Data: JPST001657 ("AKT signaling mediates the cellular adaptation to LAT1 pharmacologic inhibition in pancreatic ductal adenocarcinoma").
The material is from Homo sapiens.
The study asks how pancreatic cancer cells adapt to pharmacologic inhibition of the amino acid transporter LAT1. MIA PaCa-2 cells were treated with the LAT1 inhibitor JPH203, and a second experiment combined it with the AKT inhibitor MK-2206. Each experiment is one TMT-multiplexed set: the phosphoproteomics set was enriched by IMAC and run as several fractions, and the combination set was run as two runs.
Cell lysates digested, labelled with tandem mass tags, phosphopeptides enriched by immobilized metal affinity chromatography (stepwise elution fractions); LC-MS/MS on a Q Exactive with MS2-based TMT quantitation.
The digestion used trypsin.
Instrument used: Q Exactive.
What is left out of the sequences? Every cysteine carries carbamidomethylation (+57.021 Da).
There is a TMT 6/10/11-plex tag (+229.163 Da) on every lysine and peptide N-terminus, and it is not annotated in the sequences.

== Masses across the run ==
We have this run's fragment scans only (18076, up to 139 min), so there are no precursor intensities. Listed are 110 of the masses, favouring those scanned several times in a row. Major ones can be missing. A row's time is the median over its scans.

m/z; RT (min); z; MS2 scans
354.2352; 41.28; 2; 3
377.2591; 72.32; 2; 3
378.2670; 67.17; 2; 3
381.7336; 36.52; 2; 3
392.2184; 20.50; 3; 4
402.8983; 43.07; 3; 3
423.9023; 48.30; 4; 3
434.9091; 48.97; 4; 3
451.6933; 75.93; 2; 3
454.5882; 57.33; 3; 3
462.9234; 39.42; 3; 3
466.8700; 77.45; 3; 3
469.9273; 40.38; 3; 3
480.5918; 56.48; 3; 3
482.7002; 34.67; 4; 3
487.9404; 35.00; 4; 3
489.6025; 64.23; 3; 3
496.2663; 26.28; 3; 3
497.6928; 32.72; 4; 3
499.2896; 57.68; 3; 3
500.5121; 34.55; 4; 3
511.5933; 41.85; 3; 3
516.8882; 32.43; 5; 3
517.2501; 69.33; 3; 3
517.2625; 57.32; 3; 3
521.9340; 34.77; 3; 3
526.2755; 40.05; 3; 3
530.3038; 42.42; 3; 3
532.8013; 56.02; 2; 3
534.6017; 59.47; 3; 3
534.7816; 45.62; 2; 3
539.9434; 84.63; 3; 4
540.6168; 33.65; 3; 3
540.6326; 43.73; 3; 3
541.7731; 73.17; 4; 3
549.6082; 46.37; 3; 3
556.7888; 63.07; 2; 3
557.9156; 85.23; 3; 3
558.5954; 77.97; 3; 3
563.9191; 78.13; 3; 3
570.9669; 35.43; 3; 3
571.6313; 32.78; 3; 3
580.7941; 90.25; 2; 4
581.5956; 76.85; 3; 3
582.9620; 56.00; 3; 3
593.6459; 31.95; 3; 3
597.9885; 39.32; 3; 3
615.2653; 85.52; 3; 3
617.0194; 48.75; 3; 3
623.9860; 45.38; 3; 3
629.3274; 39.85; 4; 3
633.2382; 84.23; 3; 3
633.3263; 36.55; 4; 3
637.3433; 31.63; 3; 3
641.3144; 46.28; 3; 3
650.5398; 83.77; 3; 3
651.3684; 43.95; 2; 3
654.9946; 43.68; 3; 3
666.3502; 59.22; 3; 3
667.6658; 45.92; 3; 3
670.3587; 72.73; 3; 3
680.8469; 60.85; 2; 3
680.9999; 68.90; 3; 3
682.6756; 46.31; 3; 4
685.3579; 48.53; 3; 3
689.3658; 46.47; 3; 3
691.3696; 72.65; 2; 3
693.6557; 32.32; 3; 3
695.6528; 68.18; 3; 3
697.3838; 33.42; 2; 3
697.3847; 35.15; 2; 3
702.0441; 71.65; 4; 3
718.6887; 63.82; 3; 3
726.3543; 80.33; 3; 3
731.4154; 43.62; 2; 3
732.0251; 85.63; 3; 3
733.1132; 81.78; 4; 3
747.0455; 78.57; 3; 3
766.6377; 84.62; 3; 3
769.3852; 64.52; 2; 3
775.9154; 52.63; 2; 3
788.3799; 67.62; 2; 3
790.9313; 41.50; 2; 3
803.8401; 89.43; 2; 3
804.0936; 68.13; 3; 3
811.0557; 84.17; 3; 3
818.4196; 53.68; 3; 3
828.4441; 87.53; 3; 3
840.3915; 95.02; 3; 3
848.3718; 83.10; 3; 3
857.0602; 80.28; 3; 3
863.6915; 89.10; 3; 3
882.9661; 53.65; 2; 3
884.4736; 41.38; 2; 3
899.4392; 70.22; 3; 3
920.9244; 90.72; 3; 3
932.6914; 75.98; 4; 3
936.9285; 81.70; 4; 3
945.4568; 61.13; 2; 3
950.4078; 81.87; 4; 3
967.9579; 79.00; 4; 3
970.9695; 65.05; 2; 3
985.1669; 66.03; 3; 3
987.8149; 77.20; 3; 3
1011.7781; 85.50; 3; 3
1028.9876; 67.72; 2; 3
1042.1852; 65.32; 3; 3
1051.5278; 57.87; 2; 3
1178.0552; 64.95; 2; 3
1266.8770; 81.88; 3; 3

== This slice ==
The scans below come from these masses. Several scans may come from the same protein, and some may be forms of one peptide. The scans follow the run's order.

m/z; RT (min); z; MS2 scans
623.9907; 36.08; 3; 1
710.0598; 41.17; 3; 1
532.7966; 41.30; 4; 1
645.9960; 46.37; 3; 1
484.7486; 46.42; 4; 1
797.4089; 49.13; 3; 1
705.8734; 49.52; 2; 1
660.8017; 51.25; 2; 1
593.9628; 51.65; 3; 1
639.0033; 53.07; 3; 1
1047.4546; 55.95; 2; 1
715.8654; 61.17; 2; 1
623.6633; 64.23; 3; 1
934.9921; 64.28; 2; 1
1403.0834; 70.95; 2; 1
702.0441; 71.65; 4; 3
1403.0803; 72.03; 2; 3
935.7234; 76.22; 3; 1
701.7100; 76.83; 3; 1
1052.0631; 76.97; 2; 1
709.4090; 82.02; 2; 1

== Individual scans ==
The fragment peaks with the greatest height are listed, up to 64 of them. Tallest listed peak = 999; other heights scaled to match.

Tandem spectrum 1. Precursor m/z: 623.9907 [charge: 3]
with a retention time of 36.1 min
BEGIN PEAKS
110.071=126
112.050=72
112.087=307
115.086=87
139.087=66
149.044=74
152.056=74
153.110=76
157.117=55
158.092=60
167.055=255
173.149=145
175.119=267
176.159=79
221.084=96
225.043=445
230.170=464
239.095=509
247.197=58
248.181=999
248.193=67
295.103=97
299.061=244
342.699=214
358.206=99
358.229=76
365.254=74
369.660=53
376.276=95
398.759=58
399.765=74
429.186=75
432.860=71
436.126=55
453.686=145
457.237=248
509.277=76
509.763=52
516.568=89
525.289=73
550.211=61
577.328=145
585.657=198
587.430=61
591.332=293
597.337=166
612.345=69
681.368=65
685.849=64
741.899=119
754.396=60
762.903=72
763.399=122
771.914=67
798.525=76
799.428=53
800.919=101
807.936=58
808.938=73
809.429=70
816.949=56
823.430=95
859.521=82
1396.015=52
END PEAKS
What each peak is: -
Putative IDs: no peptide assigned

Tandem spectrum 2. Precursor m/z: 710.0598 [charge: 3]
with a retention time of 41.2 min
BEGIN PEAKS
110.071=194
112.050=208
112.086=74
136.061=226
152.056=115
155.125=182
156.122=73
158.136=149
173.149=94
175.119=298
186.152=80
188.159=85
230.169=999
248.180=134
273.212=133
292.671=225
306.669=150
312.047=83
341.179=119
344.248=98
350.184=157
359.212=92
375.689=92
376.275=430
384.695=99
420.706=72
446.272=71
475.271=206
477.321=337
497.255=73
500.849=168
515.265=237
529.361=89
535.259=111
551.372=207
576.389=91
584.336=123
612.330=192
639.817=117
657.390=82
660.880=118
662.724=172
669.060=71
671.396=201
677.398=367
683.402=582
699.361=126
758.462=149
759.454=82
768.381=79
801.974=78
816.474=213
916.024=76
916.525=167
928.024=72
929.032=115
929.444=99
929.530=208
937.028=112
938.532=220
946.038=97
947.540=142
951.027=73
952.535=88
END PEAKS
What each peak is:
| m/z | ion |
|---|---|
| 112.09 | imm R-NH3 |
| 175.12 | y_1 |
| 230.17 | intact tag |
| 359.21 | b_1 |
| 446.27 | y_4 |
| 515.27 | b_3-H3PO4 |
| 612.33 | b_4-H3PO4 |
| 677.40 | prec-H3PO4 3+ |
| 758.46 | y_9 2+ |
Putative IDs:
1) ESS[Phospho]PKKEETVAR (60%)
2) ES[Phospho]SPKKEETVAR (30%)
Too few site-determining ions to place the modification firmly.
From: Male-specific lethal 1 homolog (MSL1, Q68DK7)

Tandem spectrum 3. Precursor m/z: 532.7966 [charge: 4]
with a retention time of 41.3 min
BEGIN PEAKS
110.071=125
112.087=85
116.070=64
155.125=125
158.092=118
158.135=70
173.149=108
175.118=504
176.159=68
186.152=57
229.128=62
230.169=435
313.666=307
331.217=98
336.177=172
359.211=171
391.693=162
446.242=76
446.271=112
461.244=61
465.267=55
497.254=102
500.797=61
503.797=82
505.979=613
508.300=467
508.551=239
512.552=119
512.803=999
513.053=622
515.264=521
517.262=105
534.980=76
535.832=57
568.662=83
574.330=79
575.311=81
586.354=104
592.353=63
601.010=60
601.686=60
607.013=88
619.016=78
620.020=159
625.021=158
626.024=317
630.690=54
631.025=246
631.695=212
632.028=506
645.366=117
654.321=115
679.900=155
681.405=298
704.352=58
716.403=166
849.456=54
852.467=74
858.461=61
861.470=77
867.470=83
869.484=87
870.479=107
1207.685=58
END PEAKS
What each peak is:
| m/z | ion |
|---|---|
| 112.09 | imm R-NH3 |
| 158.09 | y_1-NH3 |
| 175.12 | y_1 |
| 229.13 | y_2-NH3 |
| 230.17 | intact tag |
| 331.22 | a_1 |
| 359.21 | b_1 |
| 446.24 | b_2 |
| 446.27 | y_4 |
| 505.98 | y_9 3+ |
| 508.30 | prec-H3PO4 4+ |
| 508.55 | prec-H3PO4 4+ 13C |
| 515.26 | b_3-H3PO4 |
| 575.31 | y_5 |
| 704.35 | y_6 |
Putative IDs:
1) ESS[Phospho]PKKEETVAR (98%)
From: Male-specific lethal 1 homolog (MSL1, Q68DK7)

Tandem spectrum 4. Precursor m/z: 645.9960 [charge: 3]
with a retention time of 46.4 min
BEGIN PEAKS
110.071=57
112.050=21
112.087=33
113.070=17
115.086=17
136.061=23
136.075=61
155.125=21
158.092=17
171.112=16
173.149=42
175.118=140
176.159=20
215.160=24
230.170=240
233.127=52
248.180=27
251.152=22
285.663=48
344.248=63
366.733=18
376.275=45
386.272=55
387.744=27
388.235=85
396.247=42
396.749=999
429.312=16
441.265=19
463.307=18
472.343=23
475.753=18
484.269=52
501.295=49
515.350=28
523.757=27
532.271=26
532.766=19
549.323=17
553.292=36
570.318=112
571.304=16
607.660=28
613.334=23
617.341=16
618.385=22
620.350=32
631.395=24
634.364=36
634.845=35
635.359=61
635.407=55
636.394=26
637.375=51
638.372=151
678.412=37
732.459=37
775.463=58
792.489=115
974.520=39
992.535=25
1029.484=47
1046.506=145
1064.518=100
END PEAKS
What each peak is:
| m/z | ion |
|---|---|
| 112.09 | imm R-NH3 |
| 136.08 | imm Y |
| 158.09 | y_1-NH3 |
| 175.12 | y_1 |
| 230.17 | intact tag |
| 251.15 | b_2 2+ |
| 285.66 | b_3-H3PO4 2+ |
| 386.27 | b_1 |
| 388.24 | y_4-NH3 2+ |
| 396.75 | y_4 2+ |
| 484.27 | b_2-NH3 |
| 501.30 | b_2 |
| 515.35 | y_2-NH3 |
| 523.76 | b_7-H3PO4 2+ |
| 570.32 | b_3-H3PO4 |
| 613.33 | prec-H3PO4 3+ |
| 634.85 | y_8 2+ |
| 678.41 | y_3-NH3 |
| 775.46 | y_4-NH3 |
| 792.49 | y_4 |
| 1046.51 | b_7-H3PO4 |
Putative IDs:
1) RDS[Phospho]PTYDPYKR (98%)
From: CLK4-associating serine/arginine rich protein (CLASRP, Q8N2M8)

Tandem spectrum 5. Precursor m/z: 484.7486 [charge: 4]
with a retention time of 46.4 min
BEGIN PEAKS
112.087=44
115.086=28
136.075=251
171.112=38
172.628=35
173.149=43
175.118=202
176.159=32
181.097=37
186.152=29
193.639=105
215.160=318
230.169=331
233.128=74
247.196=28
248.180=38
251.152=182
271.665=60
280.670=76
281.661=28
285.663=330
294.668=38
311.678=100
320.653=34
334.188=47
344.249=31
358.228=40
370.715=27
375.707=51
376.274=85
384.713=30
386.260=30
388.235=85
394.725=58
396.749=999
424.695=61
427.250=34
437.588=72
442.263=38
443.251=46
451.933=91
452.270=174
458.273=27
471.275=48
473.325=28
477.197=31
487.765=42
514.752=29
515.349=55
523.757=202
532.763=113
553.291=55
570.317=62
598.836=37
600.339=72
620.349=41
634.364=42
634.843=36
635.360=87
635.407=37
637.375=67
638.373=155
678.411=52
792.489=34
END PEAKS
Same neutral mass as scan 4, at another charge and at about the same time. Shared peaks include that scan's b_2 2+, y_1, y_4, y_4 2+ and y_8 2+.
What each peak is:
| m/z | ion |
|---|---|
| 112.09 | imm R-NH3 |
| 136.08 | imm Y |
| 175.12 | y_1 |
| 193.64 | b_1 2+ |
| 230.17 | intact tag |
| 251.15 | b_2 2+ |
| 285.66 | b_3-H3PO4 2+ |
| 334.19 | b_4-H3PO4 2+ |
| 384.71 | b_5-H3PO4 2+ |
| 388.24 | y_4-NH3 2+ |
| 396.75 | y_4 2+ |
| 424.70 | b_5-H2O 2+ |
| 477.20 | internal-PTYD |
| 515.35 | y_2-NH3 |
| 523.76 | b_7-H3PO4 2+ |
| 570.32 | b_3-H3PO4 |
| 634.84 | y_8 2+ |
| 678.41 | y_3-NH3 |
| 792.49 | y_4 |
Putative IDs:
1) RDS[Phospho]PTYDPYKR (99%)
From: CLK4-associating serine/arginine rich protein (CLASRP, Q8N2M8)

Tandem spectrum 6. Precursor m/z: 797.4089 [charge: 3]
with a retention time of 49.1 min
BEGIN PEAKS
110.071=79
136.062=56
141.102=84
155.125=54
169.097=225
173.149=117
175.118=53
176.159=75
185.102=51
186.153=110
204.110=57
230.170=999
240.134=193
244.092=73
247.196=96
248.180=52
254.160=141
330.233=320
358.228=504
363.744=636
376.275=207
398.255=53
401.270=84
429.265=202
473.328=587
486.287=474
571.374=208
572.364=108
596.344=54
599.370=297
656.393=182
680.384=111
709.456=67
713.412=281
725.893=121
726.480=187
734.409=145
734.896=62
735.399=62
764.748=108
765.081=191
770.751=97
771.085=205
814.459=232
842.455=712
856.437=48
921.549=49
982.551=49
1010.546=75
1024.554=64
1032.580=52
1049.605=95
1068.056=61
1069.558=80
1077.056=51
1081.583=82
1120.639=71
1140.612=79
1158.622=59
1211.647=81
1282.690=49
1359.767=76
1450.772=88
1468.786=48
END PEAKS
What each peak is:
| m/z | ion |
|---|---|
| 141.10 | internal-PA-CO |
| 169.10 | internal-PA |
| 230.17 | intact tag |
| 240.13 | internal-PAA |
| 244.09 | internal-GGE |
| 254.16 | internal-PR |
| 330.23 | a_1 |
| 358.23 | b_1 |
| 363.74 | y_4 2+ |
| 376.28 | y_1 |
| 398.26 | y_5-H3PO4 2+ |
| 401.27 | a_2 |
| 429.27 | b_2 |
| 473.33 | y_2 |
| 486.29 | b_3 |
| 571.37 | a_4 |
| 599.37 | b_4 |
| 656.39 | b_5 |
| 709.46 | y_4-NH3 |
| 713.41 | b_6 |
| 725.89 | y_13-H3PO4 2+ |
| 726.48 | y_4 |
| 764.75 | prec-H3PO4 3+ |
| 765.08 | prec-H3PO4 3+ 13C |
| 814.46 | a_7 |
| 842.46 | b_7 |
| 982.55 | a_9 |
| 1010.55 | b_9 |
| 1081.58 | b_10 |
| 1140.61 | y_9-H3PO4 |
| 1211.65 | y_10-H3PO4 |
| 1282.69 | y_11-H3PO4 |
| 1450.77 | y_13-H3PO4 |
Putative IDs:
1) QAGIGGEPAAAGAGCS[Phospho]PRPK (99%)
From: Male-specific lethal 1 homolog (MSL1, Q68DK7)

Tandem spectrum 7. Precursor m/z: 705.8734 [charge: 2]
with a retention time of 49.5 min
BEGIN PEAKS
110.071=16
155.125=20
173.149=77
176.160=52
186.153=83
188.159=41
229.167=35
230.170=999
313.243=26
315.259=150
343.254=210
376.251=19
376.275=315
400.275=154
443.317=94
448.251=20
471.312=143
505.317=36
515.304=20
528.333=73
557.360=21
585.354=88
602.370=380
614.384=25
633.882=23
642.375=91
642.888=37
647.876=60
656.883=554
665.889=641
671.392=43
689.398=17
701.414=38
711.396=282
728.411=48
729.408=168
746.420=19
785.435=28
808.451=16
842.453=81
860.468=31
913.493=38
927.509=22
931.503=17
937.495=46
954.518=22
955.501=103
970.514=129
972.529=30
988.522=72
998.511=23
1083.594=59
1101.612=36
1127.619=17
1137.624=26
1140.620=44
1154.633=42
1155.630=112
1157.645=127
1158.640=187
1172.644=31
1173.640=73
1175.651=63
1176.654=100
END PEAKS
What each peak is:
| m/z | ion |
|---|---|
| 230.17 | intact tag |
| 315.26 | a_1 |
| 343.25 | b_1 |
| 376.28 | y_1 |
| 400.28 | b_2 |
| 443.32 | a_3 |
| 471.31 | b_3 |
| 505.32 | y_2 |
| 528.33 | b_4 |
| 557.36 | a_5 |
| 585.35 | b_5 |
| 602.37 | y_3 |
| 614.38 | a_6 |
| 642.38 | b_6 |
| 656.88 | prec-H3PO4 2+ |
| 671.39 | y_4-H3PO4 |
| 711.40 | b_7-H3PO4 |
| 728.41 | y_5-H3PO4 |
| 785.44 | y_6-H3PO4 |
| 808.45 | b_8-H3PO4 |
| 842.45 | y_7-H3PO4 |
| 913.49 | y_8-H3PO4 |
| 937.50 | b_9-H3PO4 |
| 970.51 | y_9-H3PO4 |
Putative IDs:
1) LGAGGGS[Phospho]PEK (99%)
From: E3 ubiquitin-protein ligase CHIP (STUB1, Q9UNE7)

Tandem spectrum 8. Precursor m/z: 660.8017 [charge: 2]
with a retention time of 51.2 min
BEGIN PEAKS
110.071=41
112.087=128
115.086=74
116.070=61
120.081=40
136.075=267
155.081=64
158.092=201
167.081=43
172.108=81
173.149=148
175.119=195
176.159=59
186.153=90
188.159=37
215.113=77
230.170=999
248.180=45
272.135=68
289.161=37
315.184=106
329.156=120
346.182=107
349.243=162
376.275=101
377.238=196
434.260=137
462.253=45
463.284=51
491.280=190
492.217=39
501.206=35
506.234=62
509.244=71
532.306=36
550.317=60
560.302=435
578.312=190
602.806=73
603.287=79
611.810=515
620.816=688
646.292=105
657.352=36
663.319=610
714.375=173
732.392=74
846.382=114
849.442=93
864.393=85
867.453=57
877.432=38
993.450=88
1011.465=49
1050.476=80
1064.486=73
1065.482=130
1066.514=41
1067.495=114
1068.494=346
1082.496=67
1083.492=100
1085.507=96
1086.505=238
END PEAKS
What each peak is:
| m/z | ion |
|---|---|
| 112.09 | imm R-NH3 |
| 120.08 | imm F |
| 136.08 | imm Y |
| 155.08 | internal-PG |
| 158.09 | y_1-NH3 |
| 175.12 | y_1 |
| 215.11 | y_2-NH3 |
| 230.17 | intact tag |
| 272.14 | y_3-NH3 |
| 289.16 | y_3 |
| 329.16 | y_4-NH3 |
| 346.18 | y_4 |
| 349.24 | a_1 |
| 377.24 | b_1 |
| 434.26 | b_2 |
| 463.28 | a_3 |
| 491.28 | b_3 |
| 492.22 | y_5-NH3 |
| 509.24 | y_5 |
| 560.30 | b_4-H3PO4 |
| 611.81 | prec-H3PO4 2+ |
| 646.29 | y_7-NH3 |
| 657.35 | b_5-H3PO4 |
| 663.32 | y_7 |
| 714.38 | b_6-H3PO4 |
| 846.38 | y_10-H3PO4 |
| 877.43 | b_7-H3PO4 |
Putative IDs:
1) FGGS[Phospho]PGYGGGR (99%)
From: Heterogeneous nuclear ribonucleoproteins A2/B1 (HNRNPA2B1, P22626)

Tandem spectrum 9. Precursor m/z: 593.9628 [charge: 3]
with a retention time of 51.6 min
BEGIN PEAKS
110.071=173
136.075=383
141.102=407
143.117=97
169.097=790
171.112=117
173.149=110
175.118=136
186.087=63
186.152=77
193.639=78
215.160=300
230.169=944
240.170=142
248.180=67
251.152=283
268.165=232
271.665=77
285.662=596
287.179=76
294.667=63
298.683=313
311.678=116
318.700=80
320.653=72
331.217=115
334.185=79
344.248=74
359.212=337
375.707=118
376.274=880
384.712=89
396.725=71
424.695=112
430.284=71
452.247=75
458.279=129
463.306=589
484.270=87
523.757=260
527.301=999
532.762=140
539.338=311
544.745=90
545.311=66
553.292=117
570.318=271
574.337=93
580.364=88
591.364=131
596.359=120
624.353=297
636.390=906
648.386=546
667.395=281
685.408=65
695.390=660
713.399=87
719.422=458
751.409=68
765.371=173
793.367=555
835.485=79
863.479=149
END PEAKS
Compared with scan 5, the neutral mass is about 156.10 Da lighter. The peaks in common include scan 5's b_1 2+ and b_2 2+. Moved by the same mass, divided by the ion's charge: that scan's y_4 to 636.39 (y_3 here), y_4 2+ to 318.70 (y_3 2+ here).
What each peak is:
| m/z | ion |
|---|---|
| 136.08 | imm Y |
| 193.64 | b_1 2+ |
| 230.17 | intact tag |
| 251.15 | b_2 2+ |
| 285.66 | b_3-H3PO4 2+ |
| 318.70 | y_3 2+ |
| 334.19 | b_4-H3PO4 2+ |
| 376.27 | y_1 |
| 384.71 | b_5-H3PO4 2+ |
| 424.70 | b_5-H2O 2+ |
| 484.27 | b_2-NH3 |
| 523.76 | b_7-H3PO4 2+ |
| 539.34 | y_2 |
| 570.32 | b_3-H3PO4 |
| 636.39 | y_3 |
Putative IDs:
1) RDS[Phospho]PTYDPYK (98%)
From: CLK4-associating serine/arginine rich protein (CLASRP, Q8N2M8)

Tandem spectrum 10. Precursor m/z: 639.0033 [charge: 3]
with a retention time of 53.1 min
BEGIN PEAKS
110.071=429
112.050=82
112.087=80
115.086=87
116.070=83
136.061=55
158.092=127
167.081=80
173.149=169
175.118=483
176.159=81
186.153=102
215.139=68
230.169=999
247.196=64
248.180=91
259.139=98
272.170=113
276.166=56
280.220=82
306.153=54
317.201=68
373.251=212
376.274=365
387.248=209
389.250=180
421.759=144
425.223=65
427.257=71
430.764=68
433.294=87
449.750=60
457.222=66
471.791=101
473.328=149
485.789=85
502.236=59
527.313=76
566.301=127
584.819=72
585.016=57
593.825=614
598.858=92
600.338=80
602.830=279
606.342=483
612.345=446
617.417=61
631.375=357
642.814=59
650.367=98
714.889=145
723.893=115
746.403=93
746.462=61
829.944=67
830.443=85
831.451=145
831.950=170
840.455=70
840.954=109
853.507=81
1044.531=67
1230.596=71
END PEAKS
What each peak is:
| m/z | ion |
|---|---|
| 112.09 | imm R-NH3 |
| 158.09 | y_1-NH3 |
| 175.12 | y_1 |
| 230.17 | intact tag |
| 259.14 | y_2-NH3 |
| 276.17 | y_2 |
| 387.25 | b_3 2+ |
| 389.25 | y_3 |
| 421.76 | b_4-H3PO4 2+ |
| 485.79 | b_5-H3PO4 2+ |
| 593.83 | b_7-H3PO4 2+ |
| 606.34 | prec-H3PO4 3+ |
| 631.38 | y_5 |
| 642.81 | b_7 2+ |
| 650.37 | b_8-H3PO4 2+ |
| 714.89 | b_9-H3PO4 2+ |
| 746.40 | y_6 |
| 1044.53 | y_9-H3PO4 |
| 1230.60 | y_11-H3PO4 |
Putative IDs:
1) KGES[Phospho]QTDIEITR (90%)
2) KGESQT[Phospho]DIEITR (10%)
Too few site-determining ions to place the modification firmly.
From: T-complex protein 1 subunit gamma (CCT3, P49368)

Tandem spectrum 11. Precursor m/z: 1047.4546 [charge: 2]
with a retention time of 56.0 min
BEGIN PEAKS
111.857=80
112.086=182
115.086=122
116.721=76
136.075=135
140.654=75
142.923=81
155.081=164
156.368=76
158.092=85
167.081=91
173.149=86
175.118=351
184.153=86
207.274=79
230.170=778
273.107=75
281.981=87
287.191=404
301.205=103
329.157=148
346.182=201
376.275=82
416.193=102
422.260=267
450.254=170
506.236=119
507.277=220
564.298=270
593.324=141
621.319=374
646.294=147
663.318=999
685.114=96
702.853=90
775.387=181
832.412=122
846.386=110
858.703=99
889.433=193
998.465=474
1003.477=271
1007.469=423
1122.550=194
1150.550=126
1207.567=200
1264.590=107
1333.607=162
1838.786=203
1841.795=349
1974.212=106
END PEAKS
Against scan 8, this peptide measures about 773.31 Da heavier. The peaks in common include scan 8's y_1, y_4 and y_7. Moved by the same mass: that scan's b_1 to 1150.55 (b_11 here), b_2 to 1207.57 (b_12 here), b_3 to 1264.59 (b_13 here).
What each peak is:
| m/z | ion |
|---|---|
| 112.09 | imm R-NH3 |
| 136.08 | imm Y |
| 155.08 | internal-GP |
| 158.09 | y_1-NH3 |
| 175.12 | y_1 |
| 230.17 | intact tag |
| 287.19 | b_1 |
| 329.16 | y_4-NH3 |
| 346.18 | y_4 |
| 422.26 | a_2 |
| 450.25 | b_2 |
| 507.28 | b_3 |
| 564.30 | b_4 |
| 593.32 | a_5 |
| 621.32 | b_5 |
| 646.29 | y_7-NH3 |
| 663.32 | y_7 |
| 775.39 | b_7 |
| 832.41 | b_8 |
| 846.39 | y_10-H3PO4 |
| 889.43 | b_9 |
| 998.47 | prec-H3PO4 2+ |
| 1003.48 | b_10 |
| 1122.55 | a_11 |
| 1150.55 | b_11 |
| 1207.57 | b_12 |
| 1264.59 | b_13 |
| 1333.61 | b_14-H3PO4 |
Putative IDs:
1) GYGGGPGGGNFGGS[Phospho]PGYGGGR (99%)
From: Heterogeneous nuclear ribonucleoproteins A2/B1 (HNRNPA2B1, P22626)

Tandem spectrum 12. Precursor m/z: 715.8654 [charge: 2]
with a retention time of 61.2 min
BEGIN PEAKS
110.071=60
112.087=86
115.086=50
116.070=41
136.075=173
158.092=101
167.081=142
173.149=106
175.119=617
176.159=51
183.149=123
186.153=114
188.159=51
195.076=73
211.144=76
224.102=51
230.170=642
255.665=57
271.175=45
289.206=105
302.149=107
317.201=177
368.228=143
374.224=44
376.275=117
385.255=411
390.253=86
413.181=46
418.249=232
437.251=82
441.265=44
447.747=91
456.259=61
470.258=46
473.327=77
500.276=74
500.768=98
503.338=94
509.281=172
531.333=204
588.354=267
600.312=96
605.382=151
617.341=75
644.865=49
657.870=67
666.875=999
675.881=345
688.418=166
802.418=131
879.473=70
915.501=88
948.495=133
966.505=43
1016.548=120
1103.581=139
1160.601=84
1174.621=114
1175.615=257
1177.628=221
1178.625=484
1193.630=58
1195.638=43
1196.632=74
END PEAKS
What each peak is:
| m/z | ion |
|---|---|
| 112.09 | imm R-NH3 |
| 136.08 | imm Y |
| 158.09 | y_1-NH3 |
| 175.12 | y_1 |
| 183.15 | internal-PL-CO |
| 211.14 | internal-PL |
| 230.17 | intact tag |
| 271.18 | y_2-NH3 |
| 289.21 | a_1 |
| 317.20 | b_1 |
| 368.23 | y_3-NH3 |
| 385.26 | y_3 |
| 390.25 | a_2 |
| 413.18 | y_6-H2O 2+ |
| 418.25 | b_2 |
| 503.34 | a_3 |
| 531.33 | b_3 |
| 588.35 | b_4 |
| 617.34 | y_5-H3PO4 |
| 666.88 | prec-H3PO4 2+ |
| 802.42 | y_7-H3PO4 |
| 879.47 | b_6 |
| 915.50 | y_8-H3PO4 |
| 948.50 | b_7-H3PO4 |
| 1016.55 | y_9-H3PO4 |
Putative IDs:
1) STLGQYS[Phospho]PLR (99%)
From: Cilia- and flagella-associated protein 97 (CFAP97, Q9P2B7)

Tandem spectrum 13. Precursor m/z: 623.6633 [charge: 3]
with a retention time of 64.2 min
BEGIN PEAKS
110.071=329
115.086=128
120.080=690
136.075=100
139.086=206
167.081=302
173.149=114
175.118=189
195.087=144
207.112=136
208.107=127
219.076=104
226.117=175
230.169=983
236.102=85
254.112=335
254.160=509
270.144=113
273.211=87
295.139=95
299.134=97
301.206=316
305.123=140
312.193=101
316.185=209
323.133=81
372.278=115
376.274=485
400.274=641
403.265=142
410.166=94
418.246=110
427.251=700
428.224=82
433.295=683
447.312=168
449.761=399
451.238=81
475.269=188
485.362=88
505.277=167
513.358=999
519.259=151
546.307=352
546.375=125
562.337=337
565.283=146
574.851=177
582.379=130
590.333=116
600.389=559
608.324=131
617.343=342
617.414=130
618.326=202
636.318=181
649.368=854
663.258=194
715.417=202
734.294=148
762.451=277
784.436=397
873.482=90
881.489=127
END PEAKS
What each peak is:
| m/z | ion |
|---|---|
| 226.12 | internal-PQ |
| 230.17 | intact tag |
| 273.21 | a_1 |
| 301.21 | b_1 |
| 316.19 | y_4-H2O 2+ |
| 372.28 | a_2 |
| 376.27 | y_1 |
| 400.27 | b_2 |
| 433.30 | y_2 |
| 485.36 | a_3 |
| 513.36 | b_3 |
| 562.34 | y_3 |
| 582.38 | b_4-H2O |
| 600.39 | b_4 |
| 649.37 | y_4 |
| 715.42 | b_5 |
| 762.45 | y_5 |
| 784.44 | b_6-H3PO4 |
| 873.48 | y_6-NH3 |
| 881.49 | b_7-H3PO4 |
Putative IDs:
1) AVLSDS[Phospho]PQLSEGK (99%)
From: HAUS augmin-like complex subunit 6 (HAUS6, Q7Z4H7)

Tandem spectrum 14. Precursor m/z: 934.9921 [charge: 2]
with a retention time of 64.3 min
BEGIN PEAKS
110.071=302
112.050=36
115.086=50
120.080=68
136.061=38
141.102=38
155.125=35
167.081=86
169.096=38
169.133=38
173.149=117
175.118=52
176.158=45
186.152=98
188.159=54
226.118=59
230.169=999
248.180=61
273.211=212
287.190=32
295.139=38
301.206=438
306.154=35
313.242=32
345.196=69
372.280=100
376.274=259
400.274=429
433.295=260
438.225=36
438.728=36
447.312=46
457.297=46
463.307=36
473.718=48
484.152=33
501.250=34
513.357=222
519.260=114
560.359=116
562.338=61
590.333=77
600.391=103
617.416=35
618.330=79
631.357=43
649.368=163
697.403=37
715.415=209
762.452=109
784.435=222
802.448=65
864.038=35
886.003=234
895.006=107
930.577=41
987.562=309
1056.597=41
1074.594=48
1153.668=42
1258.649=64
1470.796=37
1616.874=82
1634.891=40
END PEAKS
Same neutral mass as scan 13, in a different charge state and at about the same time. The peaks in common include scan 13's b_3, b_4, b_5, y_1, y_2, y_3, y_4 and y_5.
What each peak is:
| m/z | ion |
|---|---|
| 226.12 | internal-PQ |
| 230.17 | intact tag |
| 273.21 | a_1 |
| 301.21 | b_1 |
| 372.28 | a_2 |
| 376.27 | y_1 |
| 400.27 | b_2 |
| 433.30 | y_2 |
| 513.36 | b_3 |
| 562.34 | y_3 |
| 600.39 | b_4 |
| 631.36 | y_4-H2O |
| 649.37 | y_4 |
| 697.40 | b_5-H2O |
| 715.42 | b_5 |
| 762.45 | y_5 |
| 784.44 | b_6-H3PO4 |
| 886.00 | prec-H3PO4 2+ |
| 987.56 | y_7 |
| 1258.65 | y_10-H3PO4 |
| 1470.80 | y_12-H3PO4 |
Putative IDs:
1) AVLSDS[Phospho]PQLSEGK (99%)
From: HAUS augmin-like complex subunit 6 (HAUS6, Q7Z4H7)

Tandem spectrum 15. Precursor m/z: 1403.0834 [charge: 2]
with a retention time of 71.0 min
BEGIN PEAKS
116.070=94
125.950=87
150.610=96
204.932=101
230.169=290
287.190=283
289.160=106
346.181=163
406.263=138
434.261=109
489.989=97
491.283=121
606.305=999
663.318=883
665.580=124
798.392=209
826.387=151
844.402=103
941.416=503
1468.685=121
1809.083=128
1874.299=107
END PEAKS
What each peak is:
| m/z | ion |
|---|---|
| 230.17 | intact tag |
| 287.19 | b_1 |
| 289.16 | y_3 |
| 346.18 | y_4 |
| 406.26 | a_2 |
| 434.26 | b_2 |
| 491.28 | b_3 |
| 606.31 | b_4 |
| 798.39 | a_6 |
| 826.39 | b_6 |
| 941.42 | b_7 |
Putative IDs:
1) GFGDGYN[Deamidated]GY[Phospho]GGGPGGGNFGGSPGYGGGR (60%)
2) GFGDGYNGYGGGPGGGNFGGS[Phospho]PGYGGGR picked at isotope +1 (25%)
From: Heterogeneous nuclear ribonucleoproteins A2/B1 (HNRNPA2B1, P22626)

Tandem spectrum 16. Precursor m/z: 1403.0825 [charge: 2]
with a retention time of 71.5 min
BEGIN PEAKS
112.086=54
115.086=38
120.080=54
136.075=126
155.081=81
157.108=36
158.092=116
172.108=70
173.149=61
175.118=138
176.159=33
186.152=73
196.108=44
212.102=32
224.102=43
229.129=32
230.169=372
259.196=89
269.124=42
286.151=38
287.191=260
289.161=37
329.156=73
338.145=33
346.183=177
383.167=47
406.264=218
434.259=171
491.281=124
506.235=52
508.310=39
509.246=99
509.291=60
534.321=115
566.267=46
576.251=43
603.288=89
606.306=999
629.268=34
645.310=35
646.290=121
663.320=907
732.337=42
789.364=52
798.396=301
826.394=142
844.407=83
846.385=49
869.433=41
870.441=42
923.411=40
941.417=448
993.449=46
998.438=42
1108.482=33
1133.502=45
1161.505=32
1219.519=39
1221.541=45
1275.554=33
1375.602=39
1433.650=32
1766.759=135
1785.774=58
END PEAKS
What each peak is:
| m/z | ion |
|---|---|
| 112.09 | imm R-NH3 |
| 120.08 | imm F |
| 136.08 | imm Y |
| 155.08 | internal-GP |
| 157.11 | y_1-H2O |
| 158.09 | y_1-NH3 |
| 175.12 | y_1 |
| 212.10 | internal-GGP |
| 230.17 | intact tag |
| 259.20 | a_1 |
| 269.12 | internal-GGGP |
| 287.19 | b_1 |
| 289.16 | y_3 |
| 329.16 | y_4-NH3 |
| 346.18 | y_4 |
| 383.17 | internal-PGGGN |
| 406.26 | a_2 |
| 434.26 | b_2 |
| 491.28 | b_3 |
| 509.25 | y_5 |
| 566.27 | y_6 |
| 606.31 | b_4 |
| 646.29 | y_7-NH3 |
| 732.34 | y_8-H3PO4 |
| 789.36 | y_9-H3PO4 |
| 798.40 | a_6 |
| 826.39 | b_6 |
| 846.39 | y_10-H3PO4 |
| 923.41 | b_7-NH3 |
| 993.45 | y_11-H3PO4 |
| 1221.54 | y_14-H3PO4 |
| 1375.60 | y_16-H3PO4 |
| 1766.76 | y_21-H3PO4 |
Putative IDs:
1) GFGDGYNGYGGGPGGGNFGGS[Phospho]PGYGGGR picked at isotope +1 (99%)
From: Heterogeneous nuclear ribonucleoproteins A2/B1 (HNRNPA2B1, P22626)

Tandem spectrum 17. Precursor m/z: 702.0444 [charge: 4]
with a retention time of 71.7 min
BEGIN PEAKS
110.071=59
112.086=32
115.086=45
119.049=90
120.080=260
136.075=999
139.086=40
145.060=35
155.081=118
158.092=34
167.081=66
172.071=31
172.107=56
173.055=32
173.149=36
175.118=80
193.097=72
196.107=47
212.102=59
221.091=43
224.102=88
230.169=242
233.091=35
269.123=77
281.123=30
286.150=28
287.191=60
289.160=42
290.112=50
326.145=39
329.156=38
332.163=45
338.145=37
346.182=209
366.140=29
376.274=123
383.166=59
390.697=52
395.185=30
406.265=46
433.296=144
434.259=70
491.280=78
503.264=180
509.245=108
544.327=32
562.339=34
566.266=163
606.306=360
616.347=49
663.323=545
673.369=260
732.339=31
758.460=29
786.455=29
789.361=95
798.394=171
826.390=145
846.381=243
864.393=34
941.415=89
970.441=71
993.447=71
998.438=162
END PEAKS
What each peak is:
| m/z | ion |
|---|---|
| 112.09 | imm R-NH3 |
| 120.08 | imm F |
| 136.08 | imm Y |
| 145.06 | internal-GD-CO |
| 155.08 | internal-GP |
| 158.09 | y_1-NH3 |
| 172.07 | internal-NG |
| 173.06 | internal-GD |
| 175.12 | y_1 |
| 193.10 | internal-GY-CO |
| 212.10 | internal-GGP |
| 221.09 | internal-GY |
| 230.17 | intact tag |
| 269.12 | internal-GGGP |
| 287.19 | b_1 |
| 289.16 | y_3 |
| 329.16 | y_4-NH3 |
| 332.16 | y_7 2+ |
| 346.18 | y_4 |
| 383.17 | internal-PGGGN |
| 395.19 | y_9-H3PO4 2+ |
| 406.27 | a_2 |
| 434.26 | b_2 |
| 491.28 | b_3 |
| 509.25 | y_5 |
| 566.27 | y_6 |
| 606.31 | b_4 |
| 663.32 | b_5 |
| 732.34 | y_8-H3PO4 |
| 789.36 | y_9-H3PO4 |
| 798.39 | a_6 |
| 826.39 | b_6 |
| 846.38 | y_10-H3PO4 |
| 993.45 | y_11-H3PO4 |
Putative IDs:
1) GFGDGYNGYGGGPGGGNFGGS[Phospho]PGYGGGR picked at isotope +1 (99%)
From: Heterogeneous nuclear ribonucleoproteins A2/B1 (HNRNPA2B1, P22626)

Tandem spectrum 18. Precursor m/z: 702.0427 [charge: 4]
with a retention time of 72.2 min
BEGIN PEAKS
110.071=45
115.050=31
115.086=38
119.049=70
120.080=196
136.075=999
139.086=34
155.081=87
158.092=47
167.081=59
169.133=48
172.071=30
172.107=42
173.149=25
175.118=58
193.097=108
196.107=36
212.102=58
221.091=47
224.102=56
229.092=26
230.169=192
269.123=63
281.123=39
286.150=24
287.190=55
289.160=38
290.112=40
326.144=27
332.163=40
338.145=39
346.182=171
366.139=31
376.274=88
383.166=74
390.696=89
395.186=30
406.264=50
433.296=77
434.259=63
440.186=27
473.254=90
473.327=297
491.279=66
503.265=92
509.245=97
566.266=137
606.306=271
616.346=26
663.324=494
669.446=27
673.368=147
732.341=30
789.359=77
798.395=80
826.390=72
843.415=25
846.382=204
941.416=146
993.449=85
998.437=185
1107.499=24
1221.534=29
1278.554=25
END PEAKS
What each peak is:
| m/z | ion |
|---|---|
| 115.05 | internal-GG |
| 120.08 | imm F |
| 136.08 | imm Y |
| 155.08 | internal-GP |
| 158.09 | y_1-NH3 |
| 172.07 | internal-NG |
| 175.12 | y_1 |
| 193.10 | internal-GY-CO |
| 212.10 | internal-GGP |
| 221.09 | internal-GY |
| 229.09 | internal-GGN |
| 230.17 | intact tag |
| 269.12 | internal-GGGP |
| 287.19 | b_1 |
| 289.16 | y_3 |
| 332.16 | y_7 2+ |
| 346.18 | y_4 |
| 383.17 | internal-PGGGN |
| 395.19 | y_9-H3PO4 2+ |
| 406.26 | a_2 |
| 434.26 | b_2 |
| 491.28 | b_3 |
| 509.25 | y_5 |
| 566.27 | y_6 |
| 606.31 | b_4 |
| 663.32 | b_5 |
| 732.34 | y_8-H3PO4 |
| 789.36 | y_9-H3PO4 |
| 798.40 | a_6 |
| 826.39 | b_6 |
| 846.38 | y_10-H3PO4 |
| 993.45 | y_11-H3PO4 |
| 1107.50 | y_12-H3PO4 |
| 1221.53 | y_14-H3PO4 |
| 1278.55 | y_15-H3PO4 |
Putative IDs:
1) GFGDGYNGYGGGPGGGNFGGS[Phospho]PGYGGGR picked at isotope +1 (98%)
From: Heterogeneous nuclear ribonucleoproteins A2/B1 (HNRNPA2B1, P22626)

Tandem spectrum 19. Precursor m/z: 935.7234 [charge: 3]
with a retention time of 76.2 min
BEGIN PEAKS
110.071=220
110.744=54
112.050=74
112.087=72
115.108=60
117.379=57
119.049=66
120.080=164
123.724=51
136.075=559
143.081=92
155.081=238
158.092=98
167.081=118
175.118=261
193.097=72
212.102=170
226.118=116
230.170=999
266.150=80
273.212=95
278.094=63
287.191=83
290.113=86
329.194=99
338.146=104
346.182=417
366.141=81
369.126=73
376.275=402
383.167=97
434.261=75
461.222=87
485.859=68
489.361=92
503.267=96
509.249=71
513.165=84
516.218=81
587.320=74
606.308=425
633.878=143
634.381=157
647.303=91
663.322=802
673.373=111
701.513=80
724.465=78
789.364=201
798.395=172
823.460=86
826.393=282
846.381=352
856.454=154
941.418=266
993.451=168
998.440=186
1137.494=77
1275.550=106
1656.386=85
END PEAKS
Against scan 11, the neutral mass is about 711.25 Da heavier. The peaks in common include scan 11's b_1, y_1 and y_4.
What each peak is:
| m/z | ion |
|---|---|
| 112.09 | imm R-NH3 |
| 120.08 | imm F |
| 136.08 | imm Y |
| 155.08 | internal-GP |
| 158.09 | y_1-NH3 |
| 175.12 | y_1 |
| 212.10 | internal-GGP |
| 230.17 | intact tag |
| 287.19 | b_1 |
| 346.18 | y_4 |
| 383.17 | internal-PGGGN |
| 434.26 | b_2 |
| 509.25 | y_5 |
| 606.31 | b_4 |
| 663.32 | b_5 |
| 789.36 | y_9-H2O |
| 798.40 | a_6 |
| 826.39 | b_6 |
| 846.38 | y_10-H2O |
| 941.42 | b_7 |
| 993.45 | y_11-H2O |
| 998.44 | b_8 |
Putative IDs:
1) GFGDGYN[Deamidated]GY[Phospho]GGGPGGGNFGGSPGYGGGR (50%)
2) GFGDGYNGYGGGPGGGNFGGS[Phospho]PGYGGGR picked at isotope +1 (40%)
From: Heterogeneous nuclear ribonucleoproteins A2/B1 (HNRNPA2B1, P22626)

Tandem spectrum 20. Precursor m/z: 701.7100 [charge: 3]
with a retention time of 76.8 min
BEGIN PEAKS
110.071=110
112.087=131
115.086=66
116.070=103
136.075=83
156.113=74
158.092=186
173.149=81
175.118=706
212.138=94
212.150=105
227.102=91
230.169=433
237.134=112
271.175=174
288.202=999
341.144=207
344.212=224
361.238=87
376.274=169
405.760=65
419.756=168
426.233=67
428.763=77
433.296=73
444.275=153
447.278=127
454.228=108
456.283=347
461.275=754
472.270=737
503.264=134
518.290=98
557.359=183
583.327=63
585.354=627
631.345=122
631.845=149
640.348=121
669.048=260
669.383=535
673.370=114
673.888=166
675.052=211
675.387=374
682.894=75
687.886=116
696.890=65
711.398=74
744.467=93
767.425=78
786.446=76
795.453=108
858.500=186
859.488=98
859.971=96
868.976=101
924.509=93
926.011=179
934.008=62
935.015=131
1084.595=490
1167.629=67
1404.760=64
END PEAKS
What each peak is:
| m/z | ion |
|---|---|
| 112.09 | imm R-NH3 |
| 158.09 | y_1-NH3 |
| 175.12 | y_1 |
| 227.10 | internal-PE |
| 230.17 | intact tag |
| 271.18 | y_2-NH3 |
| 288.20 | y_2 |
| 341.14 | internal-PEN |
| 344.21 | b_1 |
| 419.76 | b_5 2+ |
| 444.28 | a_2 |
| 454.23 | internal-PENL |
| 461.28 | b_6-H3PO4 2+ |
| 472.27 | b_2 |
| 518.29 | y_4 |
| 557.36 | a_3 |
| 585.35 | b_3 |
| 631.35 | b_9-H3PO4 2+ |
| 631.85 | b_9-H3PO4 2+ 13C |
| 669.05 | prec-H3PO4 3+ |
| 669.38 | prec-H3PO4 3+ 13C |
| 687.89 | b_10-H3PO4 2+ |
| 858.50 | y_7 |
| 1084.60 | y_9 |
| 1167.63 | y_10-H3PO4 |
Putative IDs:
1) NQIPRT[Phospho]PENLITEIR (99%)
From: HAUS augmin-like complex subunit 6 (HAUS6, Q7Z4H7)

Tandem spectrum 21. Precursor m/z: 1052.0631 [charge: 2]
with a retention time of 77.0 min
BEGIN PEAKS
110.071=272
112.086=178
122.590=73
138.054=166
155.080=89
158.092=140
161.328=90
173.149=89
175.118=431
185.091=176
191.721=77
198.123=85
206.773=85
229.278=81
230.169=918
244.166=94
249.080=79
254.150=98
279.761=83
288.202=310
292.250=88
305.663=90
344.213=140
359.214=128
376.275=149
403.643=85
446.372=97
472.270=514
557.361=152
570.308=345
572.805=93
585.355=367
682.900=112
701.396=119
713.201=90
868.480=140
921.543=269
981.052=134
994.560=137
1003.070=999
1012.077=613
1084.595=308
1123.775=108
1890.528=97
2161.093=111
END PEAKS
The same neutral mass as scan 20, in a different charge state and at about the same time. The peaks in common include that scan's b_1, b_2, b_3, y_1, y_2 and y_9.
What each peak is:
| m/z | ion |
|---|---|
| 112.09 | imm R-NH3 |
| 158.09 | y_1-NH3 |
| 175.12 | y_1 |
| 230.17 | intact tag |
| 288.20 | y_2 |
| 344.21 | b_1 |
| 472.27 | b_2 |
| 557.36 | a_3 |
| 585.36 | b_3 |
| 921.54 | b_6-H3PO4 |
| 1003.07 | prec-H3PO4 2+ |
| 1084.60 | y_9 |
Putative IDs:
1) NQIPRT[Phospho]PENLITEIR (90%)
From: HAUS augmin-like complex subunit 6 (HAUS6, Q7Z4H7)

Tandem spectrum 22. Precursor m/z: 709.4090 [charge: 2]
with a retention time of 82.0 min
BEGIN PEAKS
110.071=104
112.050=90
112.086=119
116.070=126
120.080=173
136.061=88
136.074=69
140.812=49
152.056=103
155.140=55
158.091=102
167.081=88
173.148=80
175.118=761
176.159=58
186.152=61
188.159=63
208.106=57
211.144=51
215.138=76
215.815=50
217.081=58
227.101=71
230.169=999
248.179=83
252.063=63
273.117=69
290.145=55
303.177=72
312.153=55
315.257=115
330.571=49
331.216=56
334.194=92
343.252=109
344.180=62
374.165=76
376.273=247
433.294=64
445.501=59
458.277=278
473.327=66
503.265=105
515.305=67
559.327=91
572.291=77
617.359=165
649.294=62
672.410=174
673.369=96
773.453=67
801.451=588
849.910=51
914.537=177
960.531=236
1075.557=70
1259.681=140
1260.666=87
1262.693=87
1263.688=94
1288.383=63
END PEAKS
What each peak is:
| m/z | ion |
|---|---|
| 112.09 | imm R-NH3 |
| 158.09 | y_1-NH3 |
| 175.12 | y_1 |
| 230.17 | intact tag |
| 273.12 | y_2-NH3 |
| 290.15 | y_2 |
| 315.26 | a_1 |
| 343.25 | b_1 |
| 344.18 | internal-TIE |
| 374.17 | y_3-NH3 |
| 458.28 | b_2 |
| 559.33 | b_3 |
| 617.36 | y_5 |
| 672.41 | b_4 |
| 773.45 | a_5 |
| 801.45 | b_5 |
| 914.54 | b_6 |
| 960.53 | y_8 |
| 1075.56 | y_9 |
Putative IDs:
1) IDTIEIITDR (99%)
From: Heterogeneous nuclear ribonucleoproteins A2/B1 (HNRNPA2B1, P22626)

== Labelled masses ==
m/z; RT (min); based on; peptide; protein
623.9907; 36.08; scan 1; unknown; -
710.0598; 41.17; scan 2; ESS[Phospho]PKKEETVAR (site uncertain); MSL1
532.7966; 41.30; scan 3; ESS[Phospho]PKKEETVAR; MSL1
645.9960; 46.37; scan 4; RDS[Phospho]PTYDPYKR; CLASRP
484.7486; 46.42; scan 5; RDS[Phospho]PTYDPYKR; CLASRP
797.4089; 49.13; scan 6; QAGIGGEPAAAGAGCS[Phospho]PRPK; MSL1
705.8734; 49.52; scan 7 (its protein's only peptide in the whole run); LGAGGGS[Phospho]PEK; STUB1 (rests on one peptide)
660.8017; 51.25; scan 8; FGGS[Phospho]PGYGGGR; HNRNPA2B1
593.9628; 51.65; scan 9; RDS[Phospho]PTYDPYK; CLASRP
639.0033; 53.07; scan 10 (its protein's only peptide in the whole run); KGES[Phospho]QTDIEITR (site uncertain); CCT3 (rests on one peptide)
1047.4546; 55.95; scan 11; GYGGGPGGGNFGGS[Phospho]PGYGGGR; HNRNPA2B1
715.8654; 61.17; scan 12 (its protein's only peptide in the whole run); STLGQYS[Phospho]PLR; CFAP97 (rests on one peptide)
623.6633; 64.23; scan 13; AVLSDS[Phospho]PQLSEGK; HAUS6
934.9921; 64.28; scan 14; AVLSDS[Phospho]PQLSEGK; HAUS6
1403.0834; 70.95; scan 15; GFGDGYN[Deamidated]GY[Phospho]GGGPGGGNFGGSPGYGGGR (modification uncertain); HNRNPA2B1
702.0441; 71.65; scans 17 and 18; GFGDGYNGYGGGPGGGNFGGS[Phospho]PGYGGGR picked at isotope +1; HNRNPA2B1
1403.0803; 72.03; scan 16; GFGDGYNGYGGGPGGGNFGGS[Phospho]PGYGGGR picked at isotope +1; HNRNPA2B1
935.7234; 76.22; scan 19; GFGDGYN[Deamidated]GY[Phospho]GGGPGGGNFGGSPGYGGGR (modification uncertain); HNRNPA2B1
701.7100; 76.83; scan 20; NQIPRT[Phospho]PENLITEIR; HAUS6
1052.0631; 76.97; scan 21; NQIPRT[Phospho]PENLITEIR; HAUS6
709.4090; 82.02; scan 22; IDTIEIITDR; HNRNPA2B1

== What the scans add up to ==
- Scans 2, 3 and 6: 2 peptides of Male-specific lethal 1 homolog (MSL1, Q68DK7). These scans cover residues 111-130 and 448-459 of its 614 residues.
- Scans 4, 5 and 9: 2 peptides of CLK4-associating serine/arginine rich protein (CLASRP, Q8N2M8). These scans cover residues 292-302 of its 674 residues.
- Scans 8, 11, 15, 16, 17, 18, 19 and 22: 4 peptides of Heterogeneous nuclear ribonucleoproteins A2/B1 (HNRNPA2B1, P22626). These scans cover residues 138-147 and 239-266 of its 353 residues.
- Scans 13, 14, 20 and 21: 2 peptides of HAUS augmin-like complex subunit 6 (HAUS6, Q7Z4H7). These scans cover residues 547-559 and 579-593 of its 955 residues.